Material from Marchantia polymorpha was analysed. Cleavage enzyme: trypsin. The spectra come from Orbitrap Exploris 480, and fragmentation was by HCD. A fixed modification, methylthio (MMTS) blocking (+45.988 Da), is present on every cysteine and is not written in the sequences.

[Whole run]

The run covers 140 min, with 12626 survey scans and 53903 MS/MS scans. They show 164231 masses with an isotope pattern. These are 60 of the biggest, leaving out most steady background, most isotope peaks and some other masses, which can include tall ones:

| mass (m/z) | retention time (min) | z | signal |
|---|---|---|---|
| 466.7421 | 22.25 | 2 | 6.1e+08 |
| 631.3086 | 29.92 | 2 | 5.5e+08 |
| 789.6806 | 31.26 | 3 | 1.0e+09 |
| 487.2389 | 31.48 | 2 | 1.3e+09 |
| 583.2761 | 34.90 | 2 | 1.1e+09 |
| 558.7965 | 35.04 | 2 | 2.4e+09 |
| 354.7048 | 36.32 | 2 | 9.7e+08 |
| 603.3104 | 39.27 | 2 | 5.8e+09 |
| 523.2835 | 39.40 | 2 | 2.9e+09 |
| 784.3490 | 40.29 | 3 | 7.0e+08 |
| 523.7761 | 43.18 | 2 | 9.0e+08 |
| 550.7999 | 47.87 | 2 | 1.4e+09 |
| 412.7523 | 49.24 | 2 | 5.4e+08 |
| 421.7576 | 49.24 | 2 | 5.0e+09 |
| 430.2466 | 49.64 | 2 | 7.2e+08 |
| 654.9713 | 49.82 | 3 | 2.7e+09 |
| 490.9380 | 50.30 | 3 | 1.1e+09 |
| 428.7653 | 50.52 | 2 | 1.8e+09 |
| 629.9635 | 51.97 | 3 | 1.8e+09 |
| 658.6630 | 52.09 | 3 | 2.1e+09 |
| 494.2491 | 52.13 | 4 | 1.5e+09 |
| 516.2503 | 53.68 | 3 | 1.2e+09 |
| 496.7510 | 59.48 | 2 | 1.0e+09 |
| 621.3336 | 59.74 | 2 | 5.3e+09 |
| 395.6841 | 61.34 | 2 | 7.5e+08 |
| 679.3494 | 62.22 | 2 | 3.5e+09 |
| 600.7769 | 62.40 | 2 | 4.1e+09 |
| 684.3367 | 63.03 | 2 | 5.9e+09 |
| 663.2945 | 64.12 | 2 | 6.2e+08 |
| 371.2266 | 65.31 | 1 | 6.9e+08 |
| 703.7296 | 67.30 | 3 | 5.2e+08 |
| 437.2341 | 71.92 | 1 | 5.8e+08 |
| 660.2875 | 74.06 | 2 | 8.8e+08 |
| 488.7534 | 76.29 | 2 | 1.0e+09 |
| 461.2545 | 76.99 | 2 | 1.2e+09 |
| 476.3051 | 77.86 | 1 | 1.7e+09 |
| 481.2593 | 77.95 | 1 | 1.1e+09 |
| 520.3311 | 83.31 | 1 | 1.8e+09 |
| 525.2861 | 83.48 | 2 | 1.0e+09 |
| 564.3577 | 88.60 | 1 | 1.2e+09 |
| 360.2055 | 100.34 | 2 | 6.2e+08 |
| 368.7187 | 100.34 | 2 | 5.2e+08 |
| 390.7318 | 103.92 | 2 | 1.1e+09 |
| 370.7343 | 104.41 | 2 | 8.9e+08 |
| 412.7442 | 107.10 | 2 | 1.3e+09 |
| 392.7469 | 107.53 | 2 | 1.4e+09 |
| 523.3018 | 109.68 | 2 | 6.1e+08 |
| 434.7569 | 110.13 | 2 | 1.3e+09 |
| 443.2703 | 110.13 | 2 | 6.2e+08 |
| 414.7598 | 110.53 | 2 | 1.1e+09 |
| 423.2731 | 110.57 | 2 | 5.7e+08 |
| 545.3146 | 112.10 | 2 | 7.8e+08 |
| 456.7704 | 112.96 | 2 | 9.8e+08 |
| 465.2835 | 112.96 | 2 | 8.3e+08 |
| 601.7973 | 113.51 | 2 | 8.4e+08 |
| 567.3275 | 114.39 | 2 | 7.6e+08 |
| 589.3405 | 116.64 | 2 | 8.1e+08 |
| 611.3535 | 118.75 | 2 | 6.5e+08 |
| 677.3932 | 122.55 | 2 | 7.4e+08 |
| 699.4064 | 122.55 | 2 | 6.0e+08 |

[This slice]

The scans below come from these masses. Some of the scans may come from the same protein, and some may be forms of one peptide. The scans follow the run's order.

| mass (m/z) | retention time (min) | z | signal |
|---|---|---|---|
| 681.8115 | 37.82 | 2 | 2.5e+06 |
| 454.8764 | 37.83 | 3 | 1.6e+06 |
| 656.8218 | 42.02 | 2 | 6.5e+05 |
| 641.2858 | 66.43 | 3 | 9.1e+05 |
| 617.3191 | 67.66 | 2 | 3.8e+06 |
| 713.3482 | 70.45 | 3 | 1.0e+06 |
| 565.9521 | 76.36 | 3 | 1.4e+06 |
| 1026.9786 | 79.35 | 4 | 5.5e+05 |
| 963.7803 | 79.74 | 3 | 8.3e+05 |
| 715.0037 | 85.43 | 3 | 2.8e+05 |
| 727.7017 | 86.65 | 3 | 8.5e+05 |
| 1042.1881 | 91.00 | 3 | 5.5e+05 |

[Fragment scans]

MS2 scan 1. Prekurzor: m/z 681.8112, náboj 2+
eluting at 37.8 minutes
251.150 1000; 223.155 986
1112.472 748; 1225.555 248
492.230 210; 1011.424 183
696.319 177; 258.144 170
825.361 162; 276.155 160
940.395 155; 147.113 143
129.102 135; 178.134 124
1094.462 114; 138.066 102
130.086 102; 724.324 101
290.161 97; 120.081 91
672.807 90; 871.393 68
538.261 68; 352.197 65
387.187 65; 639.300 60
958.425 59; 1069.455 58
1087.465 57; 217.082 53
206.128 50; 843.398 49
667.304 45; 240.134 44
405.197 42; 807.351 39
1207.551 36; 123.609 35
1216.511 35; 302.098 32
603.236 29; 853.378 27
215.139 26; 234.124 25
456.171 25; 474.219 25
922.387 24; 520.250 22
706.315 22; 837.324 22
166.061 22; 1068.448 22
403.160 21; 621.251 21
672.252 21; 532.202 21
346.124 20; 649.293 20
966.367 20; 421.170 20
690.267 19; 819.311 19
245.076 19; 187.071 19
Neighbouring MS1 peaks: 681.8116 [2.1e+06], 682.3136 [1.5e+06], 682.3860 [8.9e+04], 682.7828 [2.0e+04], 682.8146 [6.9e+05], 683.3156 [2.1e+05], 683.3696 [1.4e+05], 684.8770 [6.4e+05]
ID: HLTADEGFSEEK
Probability: 99%
Protein: Uncharacterized protein (MARPO_0081s0068, A0A2R6WKH0)
Peak labels:
imm(F)	120.081
y1-18	129.102
y1-17	130.086
y1	147.113
int AD	187.071
int LT	215.139
int SE	217.082
a2	223.155
int DE	245.076
b2	251.150
y2-18	258.144
y2	276.155
int DEG	302.098
int SEE	346.124
b3	352.197
y3-18	387.187
y3	405.197
int EGFS	421.170
y4-18	474.219
y4	492.230
b5-18	520.250
b5	538.261
y5	639.300
b6-18	649.293
b6	667.304
prec-18^2	672.807
y6	696.319
b7-18	706.315
b7	724.324
y7-18	807.351
y7	825.361
a8	843.398
b8-18	853.378
b8	871.393
y8	940.395
b9	958.425
y9	1011.424
b10-18	1069.455
b10	1087.465
y10-18	1094.462
y10	1112.472
y11-18	1207.551
b11	1216.511
y11	1225.555

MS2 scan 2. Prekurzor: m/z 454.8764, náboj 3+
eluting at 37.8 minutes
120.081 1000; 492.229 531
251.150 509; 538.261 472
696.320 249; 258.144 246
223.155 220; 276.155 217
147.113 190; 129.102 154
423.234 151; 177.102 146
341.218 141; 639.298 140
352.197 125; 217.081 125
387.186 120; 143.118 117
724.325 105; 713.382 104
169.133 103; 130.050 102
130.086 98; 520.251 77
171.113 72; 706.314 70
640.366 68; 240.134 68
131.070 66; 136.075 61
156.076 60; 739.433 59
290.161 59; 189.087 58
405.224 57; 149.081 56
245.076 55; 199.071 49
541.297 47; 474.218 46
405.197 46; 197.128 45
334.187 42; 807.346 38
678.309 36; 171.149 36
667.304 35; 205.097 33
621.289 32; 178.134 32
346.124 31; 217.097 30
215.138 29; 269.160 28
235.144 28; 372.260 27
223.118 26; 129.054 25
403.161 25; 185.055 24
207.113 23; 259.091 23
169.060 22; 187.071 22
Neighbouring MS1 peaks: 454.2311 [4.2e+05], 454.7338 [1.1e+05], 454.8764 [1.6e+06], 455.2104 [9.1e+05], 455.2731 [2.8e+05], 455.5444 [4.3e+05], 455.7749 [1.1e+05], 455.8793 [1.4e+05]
The same neutral mass as scan 1, in a different charge state and at about the same time. Recurring here: scan 1's b6, b7, y1, y2, y3, y4, y5 and y6.
ID: HLTADEGFSEEK
Probability: 99%
Protein: Uncharacterized protein (MARPO_0081s0068, A0A2R6WKH0)
Peak labels:
imm(F)	120.081
y1-18	129.102
y1-17	130.086
y1	147.113
int GF-28	177.102
int AD	187.071
int SE-28	189.087
int LT-18	197.128
int SE-18	199.071
int GF	205.097
int LT	215.138
int SE	217.081
a2	223.155
int DE	245.076
b2	251.150
y2-18	258.144
int EE	259.091
y2	276.155
b3-18	334.187
int SEE	346.124
b3	352.197
y3-18	387.186
y3	405.197
b4-18	405.224
b4	423.234
y4-18	474.218
y4	492.229
b5-18	520.251
b5	538.261
y5-18	621.289
y5	639.298
b6	667.304
y6-18	678.309
y6	696.320
b7-18	706.314
b7	724.325
y7-18	807.346

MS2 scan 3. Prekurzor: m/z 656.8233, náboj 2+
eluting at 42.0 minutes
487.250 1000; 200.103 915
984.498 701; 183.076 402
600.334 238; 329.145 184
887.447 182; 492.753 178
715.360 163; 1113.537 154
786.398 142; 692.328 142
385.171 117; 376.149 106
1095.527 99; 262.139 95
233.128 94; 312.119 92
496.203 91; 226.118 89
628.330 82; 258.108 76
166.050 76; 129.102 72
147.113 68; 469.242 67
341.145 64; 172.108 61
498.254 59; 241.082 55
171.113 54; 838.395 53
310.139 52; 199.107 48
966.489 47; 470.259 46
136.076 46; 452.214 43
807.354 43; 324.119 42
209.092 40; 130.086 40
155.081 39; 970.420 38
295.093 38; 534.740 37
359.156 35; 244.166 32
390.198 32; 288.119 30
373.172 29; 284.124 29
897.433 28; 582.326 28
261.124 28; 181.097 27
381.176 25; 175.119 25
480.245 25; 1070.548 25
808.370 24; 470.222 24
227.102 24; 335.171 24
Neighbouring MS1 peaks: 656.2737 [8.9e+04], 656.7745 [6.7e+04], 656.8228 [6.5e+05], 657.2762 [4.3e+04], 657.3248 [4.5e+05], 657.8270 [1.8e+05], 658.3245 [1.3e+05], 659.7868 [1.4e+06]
ID: AQEPTADLPQDK
Probability: 99%
Protein: Uncharacterized protein (MARPO_0081s0068, A0A2R6WKH0)
Peak labels:
y1-18	129.102
y1-17	130.086
y1	147.113
int PT-28	171.113
a2	172.108
int PT-18	181.097
b2-17	183.076
int PT	199.107
b2	200.103
int EP-18	209.092
int PQ	226.118
int EP	227.102
int QE	258.108
y2	262.139
int TAD	288.119
b3-17	312.119
b3	329.145
int PQD	341.145
y3-17	373.172
int PTAD	385.171
y3	390.198
y4-18	469.242
y4-17	470.222
y4	487.250
y9^2	492.753
int PTADL	498.254
y5-18	582.326
y5	600.334
y6	715.360
y7	786.398
y8	887.447
y9-18	966.489
y9	984.498
y10-18	1095.527
y10	1113.537

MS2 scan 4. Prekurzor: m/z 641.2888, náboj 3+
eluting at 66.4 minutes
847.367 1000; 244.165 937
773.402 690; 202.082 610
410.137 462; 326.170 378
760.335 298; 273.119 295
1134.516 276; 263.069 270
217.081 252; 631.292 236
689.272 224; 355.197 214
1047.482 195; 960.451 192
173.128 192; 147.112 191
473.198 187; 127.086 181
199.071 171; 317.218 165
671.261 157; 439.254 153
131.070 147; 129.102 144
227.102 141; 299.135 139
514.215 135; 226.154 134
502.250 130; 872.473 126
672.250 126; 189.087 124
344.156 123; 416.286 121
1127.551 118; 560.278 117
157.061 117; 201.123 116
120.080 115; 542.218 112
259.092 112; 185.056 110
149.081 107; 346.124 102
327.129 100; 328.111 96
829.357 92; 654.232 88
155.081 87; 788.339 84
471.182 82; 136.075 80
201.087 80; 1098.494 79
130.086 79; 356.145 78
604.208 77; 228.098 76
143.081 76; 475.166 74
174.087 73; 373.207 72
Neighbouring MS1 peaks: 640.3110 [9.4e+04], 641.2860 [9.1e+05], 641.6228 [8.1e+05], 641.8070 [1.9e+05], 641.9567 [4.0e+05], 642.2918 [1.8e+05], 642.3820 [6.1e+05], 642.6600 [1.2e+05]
ID: SNAAESEVSSLSEEEEPK
Probability: 99%
Protein: Uncharacterized protein (MARPO_0081s0068, A0A2R6WKH0)
Peak labels:
y1-18	129.102
y1-17	130.086
int AA	143.081
y1	147.112
int SL-28	173.128
a2	174.087
b2-17	185.056
int ES-28	189.087
int ES-18	199.071
int AE	201.087
int SL	201.123
b2	202.082
int ES	217.081
y2-18	226.154
int EP	227.102
y2	244.165
int EE	259.092
b3	273.119
b4-17	327.129
int ESE-18	328.111
b4	344.156
int ESE	346.124
y3-18	355.197
int EEP	356.145
y3	373.207
b5	473.198
int SEEE	475.166
y4	502.250
b6-18	542.218
y5	631.292
b7-18	671.261
b7-17	672.250
b7	689.272
y6	760.335
b8	788.339
y7-18	829.357
y7	847.367
y8	960.451
y9	1047.482
y10	1134.516

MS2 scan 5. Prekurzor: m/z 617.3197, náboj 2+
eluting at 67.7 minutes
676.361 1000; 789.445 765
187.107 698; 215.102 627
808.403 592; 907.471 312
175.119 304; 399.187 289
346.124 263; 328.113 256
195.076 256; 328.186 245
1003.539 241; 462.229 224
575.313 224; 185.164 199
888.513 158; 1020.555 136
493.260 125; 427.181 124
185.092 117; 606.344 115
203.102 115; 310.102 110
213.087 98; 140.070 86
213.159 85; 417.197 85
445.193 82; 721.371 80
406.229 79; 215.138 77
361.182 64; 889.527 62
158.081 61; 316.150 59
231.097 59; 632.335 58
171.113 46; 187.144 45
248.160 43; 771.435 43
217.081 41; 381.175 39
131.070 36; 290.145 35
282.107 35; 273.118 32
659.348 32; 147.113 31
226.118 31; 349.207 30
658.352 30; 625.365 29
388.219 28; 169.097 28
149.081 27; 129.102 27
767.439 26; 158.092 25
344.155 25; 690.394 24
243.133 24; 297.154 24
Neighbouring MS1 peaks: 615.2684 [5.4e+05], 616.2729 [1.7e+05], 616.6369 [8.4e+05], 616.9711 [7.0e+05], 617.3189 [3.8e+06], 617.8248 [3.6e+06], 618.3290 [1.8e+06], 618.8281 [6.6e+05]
ID: ETDVITLTADR
Probability: 99%
Protein: Uncharacterized protein (MARPO_0081s0068, A0A2R6WKH0)
Peak labels:
y1-17	158.092
y1	175.119
int VI-28	185.164
int IT-28	187.144
a2	203.102
b2-18	213.087
int VI	213.159
int IT	215.138
int TD	217.081
b2	231.097
y2-17	273.118
y2	290.145
int TDV	316.150
b3-18	328.113
y3-17	344.155
b3	346.124
y3	361.182
a4	417.197
b4-18	427.181
b4	445.193
y4	462.229
y5	575.313
y6-18	658.352
y6	676.361
y7-18	771.435
y7	789.445
y8	888.513
y9	1003.539
Another precursor seems to contribute: DVLVSDISGTTK (2+, m/z 617.83): y1 147.113, b2 215.102, y2 248.160, b3 328.186, y3 349.207, y4 406.229, y5 493.260, y6 606.344, y7 721.371, y8 808.403, y9 907.471, y10 1020.555

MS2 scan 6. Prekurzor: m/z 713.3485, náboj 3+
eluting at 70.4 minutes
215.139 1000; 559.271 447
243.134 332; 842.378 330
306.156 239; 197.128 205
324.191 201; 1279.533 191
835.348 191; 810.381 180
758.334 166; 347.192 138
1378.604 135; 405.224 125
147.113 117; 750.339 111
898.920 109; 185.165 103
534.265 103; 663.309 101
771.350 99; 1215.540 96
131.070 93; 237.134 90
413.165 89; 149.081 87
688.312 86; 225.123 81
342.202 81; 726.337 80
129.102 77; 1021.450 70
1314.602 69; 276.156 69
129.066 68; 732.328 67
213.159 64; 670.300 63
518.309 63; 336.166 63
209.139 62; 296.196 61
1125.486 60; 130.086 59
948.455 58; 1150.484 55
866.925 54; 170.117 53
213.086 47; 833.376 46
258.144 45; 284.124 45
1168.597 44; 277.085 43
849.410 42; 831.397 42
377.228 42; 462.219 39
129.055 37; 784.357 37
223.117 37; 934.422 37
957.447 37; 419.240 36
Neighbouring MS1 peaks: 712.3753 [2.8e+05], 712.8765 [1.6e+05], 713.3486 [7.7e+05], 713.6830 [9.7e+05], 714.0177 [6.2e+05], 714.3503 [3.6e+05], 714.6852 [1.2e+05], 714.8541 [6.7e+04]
ID: EIVLPAHVEESVM[Oxidation]EPDAEK
Probability: 99%
Protein: Uncharacterized protein (MARPO_0081s0068, A0A2R6WKH0)
Peak labels:
y1-18	129.102
y1-17	130.086
y1	147.113
int IV-28	185.165
int HV-28	209.139
int PD	213.086
int IV	213.159
a2	215.139
b2-18	225.123
int HV	237.134
b2	243.134
y2-18	258.144
y2	276.156
int M[Oxidation]E	277.085
int PDA	284.124
int PAH	306.156
b3-18	324.191
b3	342.202
y3	347.192
int PAHV	405.224
int EPDA	413.165
int LPAH	419.240
y4	462.219
int PAHVE	534.265
y5	559.271
int PAHVEE	663.309
y6-18	670.300
y6	688.312
y13-64^2	726.337
y13^2	758.334
y7-64	771.350
y15-64^2	810.381
y15-18^2	833.376
y7	835.348
y15^2	842.378
y16-64^2	866.925
y16^2	898.920
y8	934.422
y17^2	948.455
y9-64	957.447
y9	1021.450
y10	1150.484
y11-64	1215.540
y11	1279.533
y12-64	1314.602
y12	1378.604

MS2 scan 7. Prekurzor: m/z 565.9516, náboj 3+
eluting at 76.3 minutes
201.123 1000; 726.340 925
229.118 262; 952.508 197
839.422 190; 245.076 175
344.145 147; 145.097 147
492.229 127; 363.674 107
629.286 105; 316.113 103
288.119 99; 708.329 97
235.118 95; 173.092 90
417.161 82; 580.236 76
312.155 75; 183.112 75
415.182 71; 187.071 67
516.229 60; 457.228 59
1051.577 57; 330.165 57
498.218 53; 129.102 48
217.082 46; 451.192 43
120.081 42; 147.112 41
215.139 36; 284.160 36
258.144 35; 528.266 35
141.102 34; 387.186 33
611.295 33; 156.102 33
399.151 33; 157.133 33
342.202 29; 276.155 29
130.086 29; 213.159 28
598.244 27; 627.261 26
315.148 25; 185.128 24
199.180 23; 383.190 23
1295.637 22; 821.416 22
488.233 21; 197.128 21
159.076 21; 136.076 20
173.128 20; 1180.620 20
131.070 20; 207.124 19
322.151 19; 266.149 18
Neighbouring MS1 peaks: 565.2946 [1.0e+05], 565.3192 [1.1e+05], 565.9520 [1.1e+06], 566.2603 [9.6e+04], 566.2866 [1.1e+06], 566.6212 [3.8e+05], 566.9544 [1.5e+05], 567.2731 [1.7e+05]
ID: DLTADEVLIPHSEEK
Probability: 99%
Protein: Uncharacterized protein (MARPO_0081s0068, A0A2R6WKH0)
Peak labels:
y1-18	129.102
y1-17	130.086
int TA-28	145.097
y1	147.112
int AD-28	159.076
int TA	173.092
int AD	187.071
int LT-18	197.128
a2	201.123
int PH-28	207.124
int VL	213.159
int LT	215.139
int SE	217.082
b2	229.118
int PH	235.118
int DE	245.076
y2-18	258.144
y2	276.155
int TAD	288.119
b3-18	312.155
y5^2	315.148
int ADE	316.113
int PHS	322.151
b3	330.165
int EVL	342.202
int DEV	344.145
y6^2	363.674
b4-18	383.190
y3-18	387.186
int ADEV	415.182
int TADE	417.161
int PHSE	451.192
int DEVL	457.228
a5	488.233
y4	492.229
b5-18	498.218
b5	516.229
int PHSEE	580.236
b6-18	627.261
y5	629.286
y6-18	708.329
y6	726.340
y7-18	821.416
y7	839.422
y8	952.508
y9	1051.577
y10	1180.620
y11	1295.637

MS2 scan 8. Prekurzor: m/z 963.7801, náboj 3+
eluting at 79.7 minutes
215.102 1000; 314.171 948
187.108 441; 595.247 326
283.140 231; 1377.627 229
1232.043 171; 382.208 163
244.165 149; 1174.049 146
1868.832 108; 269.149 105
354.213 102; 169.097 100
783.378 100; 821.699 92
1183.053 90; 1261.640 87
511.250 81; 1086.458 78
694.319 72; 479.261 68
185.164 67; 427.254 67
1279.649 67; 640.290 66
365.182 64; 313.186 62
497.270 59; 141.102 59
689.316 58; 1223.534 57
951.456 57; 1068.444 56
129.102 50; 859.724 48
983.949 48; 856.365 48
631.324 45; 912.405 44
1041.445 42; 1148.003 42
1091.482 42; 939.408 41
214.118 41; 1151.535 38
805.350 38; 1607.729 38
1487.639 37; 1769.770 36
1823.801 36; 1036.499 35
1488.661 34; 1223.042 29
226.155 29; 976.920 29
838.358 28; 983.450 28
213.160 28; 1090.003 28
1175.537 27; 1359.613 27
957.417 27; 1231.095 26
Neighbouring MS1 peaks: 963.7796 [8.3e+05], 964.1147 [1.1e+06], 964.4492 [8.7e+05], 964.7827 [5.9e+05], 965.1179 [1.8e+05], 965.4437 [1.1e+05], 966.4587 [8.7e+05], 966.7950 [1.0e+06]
ID: DVVLPANVEESETEPEAEKEVPSS[Phospho]PK
Probability: 95%
Protein: Uncharacterized protein (MARPO_0081s0068, A0A2R6WKH0)
Peak labels:
y1-18	129.102
int PA-28	141.102
int PA	169.097
int VL-28	185.164
a2	187.108
int VL	213.160
int NV	214.118
b2	215.102
y2-18	226.155
y2	244.165
int PAN	283.140
y3-98	313.186
b3	314.171
int PANV	382.208
b4	427.254
y5-98	497.270
int PANVE	511.250
y5	595.247
int PANVEE	640.290
y12^2	689.316
y6	694.319
y7-18	805.350
y16^2	912.405
y8	951.456
y17^2	976.920
y18^2	1041.445
b20-17^2	1090.003
y20^2	1148.003
y10	1151.535
y22-98^2	1183.053
y22-18^2	1223.042
y22-17^2	1223.534
b23-18^2	1231.095
y22^2	1232.043
y12-98	1279.649
y12-18	1359.613
y12	1377.627
y13-18	1488.661
y14	1607.729
y16	1823.801

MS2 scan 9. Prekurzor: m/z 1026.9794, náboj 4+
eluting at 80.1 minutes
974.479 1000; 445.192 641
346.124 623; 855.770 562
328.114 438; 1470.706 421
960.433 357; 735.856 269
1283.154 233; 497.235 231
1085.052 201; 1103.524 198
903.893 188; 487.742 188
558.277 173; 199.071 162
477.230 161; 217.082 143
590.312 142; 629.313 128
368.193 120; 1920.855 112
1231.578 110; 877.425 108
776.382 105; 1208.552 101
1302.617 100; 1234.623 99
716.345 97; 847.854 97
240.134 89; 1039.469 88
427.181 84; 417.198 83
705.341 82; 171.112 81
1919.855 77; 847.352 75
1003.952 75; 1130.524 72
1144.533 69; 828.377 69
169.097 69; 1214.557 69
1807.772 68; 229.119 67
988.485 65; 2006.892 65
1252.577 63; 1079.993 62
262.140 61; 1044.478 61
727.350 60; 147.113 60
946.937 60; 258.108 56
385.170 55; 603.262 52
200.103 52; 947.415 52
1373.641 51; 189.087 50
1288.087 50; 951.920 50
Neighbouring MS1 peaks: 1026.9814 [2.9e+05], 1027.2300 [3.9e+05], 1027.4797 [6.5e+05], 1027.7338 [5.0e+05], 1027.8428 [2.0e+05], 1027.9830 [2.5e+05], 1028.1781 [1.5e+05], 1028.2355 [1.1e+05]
ID: DTEVIASPPTNAEQHDEKDTDDILPAAQEPTADLSQDK
Probability: 99%
Protein: Uncharacterized protein (MARPO_0081s0068, A0A2R6WKH0)
Peak labels:
y1	147.113
int PA	169.097
a2	189.087
b2-18	199.071
int AQ	200.103
b2	217.082
int EV	229.119
int PAA	240.134
int EQ	258.108
y2	262.140
b3-18	328.114
b3	346.124
int PAAQ	368.193
int PTAD	385.170
a4	417.198
b4-18	427.181
b4	445.192
y4	477.230
y9^2	487.742
int PAAQE	497.235
b5	558.277
y5	590.312
b6	629.313
y6	705.341
b7	716.345
y14-17^2	727.350
y14^2	735.856
y7	776.382
y8	877.425
y9	974.479
b19^2	1039.469
b29^3	1044.478
y10	1103.524
y31^3	1130.524
y11-17	1214.557
y11	1231.578
y12	1302.617
y13	1373.641
y14	1470.706

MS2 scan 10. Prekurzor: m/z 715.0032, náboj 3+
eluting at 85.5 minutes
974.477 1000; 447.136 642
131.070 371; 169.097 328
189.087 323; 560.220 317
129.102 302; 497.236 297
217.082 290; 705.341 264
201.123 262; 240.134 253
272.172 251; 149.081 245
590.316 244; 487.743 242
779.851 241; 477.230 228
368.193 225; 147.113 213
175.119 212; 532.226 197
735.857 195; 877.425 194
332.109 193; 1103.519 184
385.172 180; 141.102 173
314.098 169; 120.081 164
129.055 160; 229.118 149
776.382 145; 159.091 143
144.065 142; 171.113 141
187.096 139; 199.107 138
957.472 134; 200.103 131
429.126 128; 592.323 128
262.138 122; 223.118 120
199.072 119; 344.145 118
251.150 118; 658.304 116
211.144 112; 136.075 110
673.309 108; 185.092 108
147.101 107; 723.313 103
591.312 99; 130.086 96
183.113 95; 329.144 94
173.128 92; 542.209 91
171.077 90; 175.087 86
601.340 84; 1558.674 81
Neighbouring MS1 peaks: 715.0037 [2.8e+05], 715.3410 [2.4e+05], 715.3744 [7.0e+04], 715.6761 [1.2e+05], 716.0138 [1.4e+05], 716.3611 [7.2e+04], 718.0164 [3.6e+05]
Compared with scan 9, the neutral mass is about 1961.90 Da lighter. Recurring here: that scan's y5, y6, y7, y8, y9, y9^2, y10 and y14^2.
ID: DTDDILPAAQEPTADLSQDK
Probability: 99%
Protein: Uncharacterized protein (MARPO_0081s0068, A0A2R6WKH0)
Peak labels:
y1-18	129.102
y1-17	130.086
int PA-28	141.102
y1	147.113
int PA	169.097
int PT-28	171.113
int LS-28	173.128
int LS-18	183.113
a2	189.087
b2-18	199.072
int PT	199.107
int AQ	200.103
int LS	201.123
int LP	211.144
b2	217.082
int DI	229.118
int PAA	240.134
y2	262.138
b3-18	314.098
int AQE	329.144
b3	332.109
int DDI	344.145
int PAAQ	368.193
int PTAD	385.172
b4-18	429.126
b4	447.136
y4	477.230
y9^2	487.743
int PAAQE	497.236
a5	532.226
b5-18	542.209
b5	560.220
y5	590.316
b6	673.309
y6	705.341
y14^2	735.857
y7	776.382
y8	877.425
y9	974.477
y10	1103.519

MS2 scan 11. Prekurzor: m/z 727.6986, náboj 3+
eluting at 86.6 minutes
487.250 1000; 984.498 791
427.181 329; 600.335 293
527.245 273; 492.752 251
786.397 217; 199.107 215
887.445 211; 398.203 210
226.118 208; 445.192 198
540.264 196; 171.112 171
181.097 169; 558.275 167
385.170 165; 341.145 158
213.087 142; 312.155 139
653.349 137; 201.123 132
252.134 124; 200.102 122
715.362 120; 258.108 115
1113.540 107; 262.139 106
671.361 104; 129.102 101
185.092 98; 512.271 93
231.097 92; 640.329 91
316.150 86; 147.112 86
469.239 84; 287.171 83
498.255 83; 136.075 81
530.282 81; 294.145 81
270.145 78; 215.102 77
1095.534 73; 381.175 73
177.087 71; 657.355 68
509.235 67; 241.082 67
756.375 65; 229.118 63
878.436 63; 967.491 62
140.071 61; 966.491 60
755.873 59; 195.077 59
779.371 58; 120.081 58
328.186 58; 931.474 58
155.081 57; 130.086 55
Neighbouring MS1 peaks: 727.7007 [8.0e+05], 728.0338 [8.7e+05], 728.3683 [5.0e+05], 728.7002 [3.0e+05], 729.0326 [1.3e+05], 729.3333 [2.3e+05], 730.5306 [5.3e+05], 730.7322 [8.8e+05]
Against scan 3, the neutral mass is about 868.44 Da heavier. Shared peaks include scan 3's y4, y5, y6, y7, y8, y9, y9^2 and y10.
ID: ETVDILPTAQEPTADLPQDK
Probability: 99%
Protein: Uncharacterized protein (MARPO_0081s0068, A0A2R6WKH0)
Peak labels:
y1-18	129.102
y1-17	130.086
y1	147.112
int PT-28	171.112
int PT-18	181.097
int PT	199.107
int AQ	200.102
int TV	201.123
b2-18	213.087
int VD	215.102
int PQ	226.118
int DI	229.118
b2	231.097
int PTA-18	252.134
int QE	258.108
y2	262.139
int PTA	270.145
b3-18	312.155
int TVD	316.150
int VDI	328.186
int PQD	341.145
int PTAD	385.170
int PTAQ	398.203
b4-18	427.181
b4	445.192
y4-18	469.239
y4	487.250
y9^2	492.752
int PTADL	498.255
int PTAQE	527.245
a5	530.282
b5-18	540.264
b5	558.275
y5	600.335
b6-18	653.349
b6	671.361
y6	715.362
y14^2	755.873
y14^2 13C	756.375
y7	786.397
y8	887.445
y9-18	966.491
y9-18 13C	967.491
y9	984.498
y10-18	1095.534
y10	1113.540

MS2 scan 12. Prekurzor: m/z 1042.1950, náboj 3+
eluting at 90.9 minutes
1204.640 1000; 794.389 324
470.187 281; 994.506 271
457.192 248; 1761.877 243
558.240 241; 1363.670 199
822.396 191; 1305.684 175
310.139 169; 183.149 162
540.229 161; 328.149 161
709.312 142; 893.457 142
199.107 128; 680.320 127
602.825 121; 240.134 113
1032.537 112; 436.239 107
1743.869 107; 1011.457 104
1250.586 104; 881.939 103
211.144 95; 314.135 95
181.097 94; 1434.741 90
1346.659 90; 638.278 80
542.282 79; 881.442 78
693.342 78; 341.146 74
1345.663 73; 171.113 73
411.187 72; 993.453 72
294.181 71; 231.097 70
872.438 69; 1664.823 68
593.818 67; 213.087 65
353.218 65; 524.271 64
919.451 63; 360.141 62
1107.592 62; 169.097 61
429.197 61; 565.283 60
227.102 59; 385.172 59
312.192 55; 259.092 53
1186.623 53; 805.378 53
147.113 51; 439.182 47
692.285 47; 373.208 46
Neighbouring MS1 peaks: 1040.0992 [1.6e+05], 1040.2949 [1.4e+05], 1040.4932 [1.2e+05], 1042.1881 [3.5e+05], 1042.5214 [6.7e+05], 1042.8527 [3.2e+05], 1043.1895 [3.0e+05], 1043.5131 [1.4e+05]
ID: ETTPLPENEPAAIPTEETPLTVTQETSTK
Probability: 90%
Protein: Uncharacterized protein (MARPO_0081s0068, A0A2R6WKH0)
Peak labels:
y1	147.113
int PA	169.097
int TP-28	171.113
int TP-18	181.097
int PL-28	183.149
int TP	199.107
int PL	211.144
b2-18	213.087
int PE	227.102
b2	231.097
int PAA	240.134
int EE	259.092
int TPL-18	294.181
int PTE-18	310.139
int TPL	312.192
b3-18	314.135
int PTE	328.149
int PEN	341.146
int PAAI	353.218
int TEE	360.141
b4-18	411.187
b4	429.197
y4	436.239
int PTEE	457.192
int PENE	470.187
b5-18	524.271
b5	542.282
int PTEET	558.240
y5	565.283
y11-18^2	593.818
y11^2	602.825
int PENEPA	638.278
y6	693.342
y7	794.389
y16-18^2	872.438
y16^2	881.442
y16^2 13C	881.939
y8	893.457
b9-18	993.453
y9	994.506
b9	1011.457
y10	1107.592
y11-18	1186.623
y11	1204.640
b12	1250.586
y12	1305.684
b13-18	1345.663
b13-17	1346.659
b13	1363.670
y13	1434.741
y15	1664.823
y16-18	1743.869
y16	1761.877

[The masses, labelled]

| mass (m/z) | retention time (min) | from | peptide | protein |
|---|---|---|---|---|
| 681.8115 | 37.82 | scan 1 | HLTADEGFSEEK | Uncharacterized protein (A0A2R6WKH0) |
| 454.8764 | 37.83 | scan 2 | HLTADEGFSEEK | Uncharacterized protein (A0A2R6WKH0) |
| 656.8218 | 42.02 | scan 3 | AQEPTADLPQDK | Uncharacterized protein (A0A2R6WKH0) |
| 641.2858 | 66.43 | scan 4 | SNAAESEVSSLSEEEEPK | Uncharacterized protein (A0A2R6WKH0) |
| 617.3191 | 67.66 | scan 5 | ETDVITLTADR | Uncharacterized protein (A0A2R6WKH0) |
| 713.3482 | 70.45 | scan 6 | EIVLPAHVEESVM[Oxidation]EPDAEK | Uncharacterized protein (A0A2R6WKH0) |
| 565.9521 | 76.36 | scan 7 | DLTADEVLIPHSEEK | Uncharacterized protein (A0A2R6WKH0) |
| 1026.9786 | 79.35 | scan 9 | DTEVIASPPTNAEQHDEKDTDDILPAAQEPTADLSQDK | Uncharacterized protein (A0A2R6WKH0) |
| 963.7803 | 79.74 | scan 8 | DVVLPANVEESETEPEAEKEVPSS[Phospho]PK | Uncharacterized protein (A0A2R6WKH0) |
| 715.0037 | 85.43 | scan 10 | DTDDILPAAQEPTADLSQDK | Uncharacterized protein (A0A2R6WKH0) |
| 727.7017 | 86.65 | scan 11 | ETVDILPTAQEPTADLPQDK | Uncharacterized protein (A0A2R6WKH0) |
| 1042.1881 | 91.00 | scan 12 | ETTPLPENEPAAIPTEETPLTVTQETSTK | Uncharacterized protein (A0A2R6WKH0) |

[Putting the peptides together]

- Scans 1, 2, 3, 4, 5, 6, 7, 8, 9, 10, 11 and 12: 11 peptides of Uncharacterized protein (MARPO_0081s0068, A0A2R6WKH0). These scans cover residues 833-851, 862-890, 990-1015, 1064-1101, 1246-1260, 1278-1295, 1311-1330 and 1464-1486 of its 9934 residues.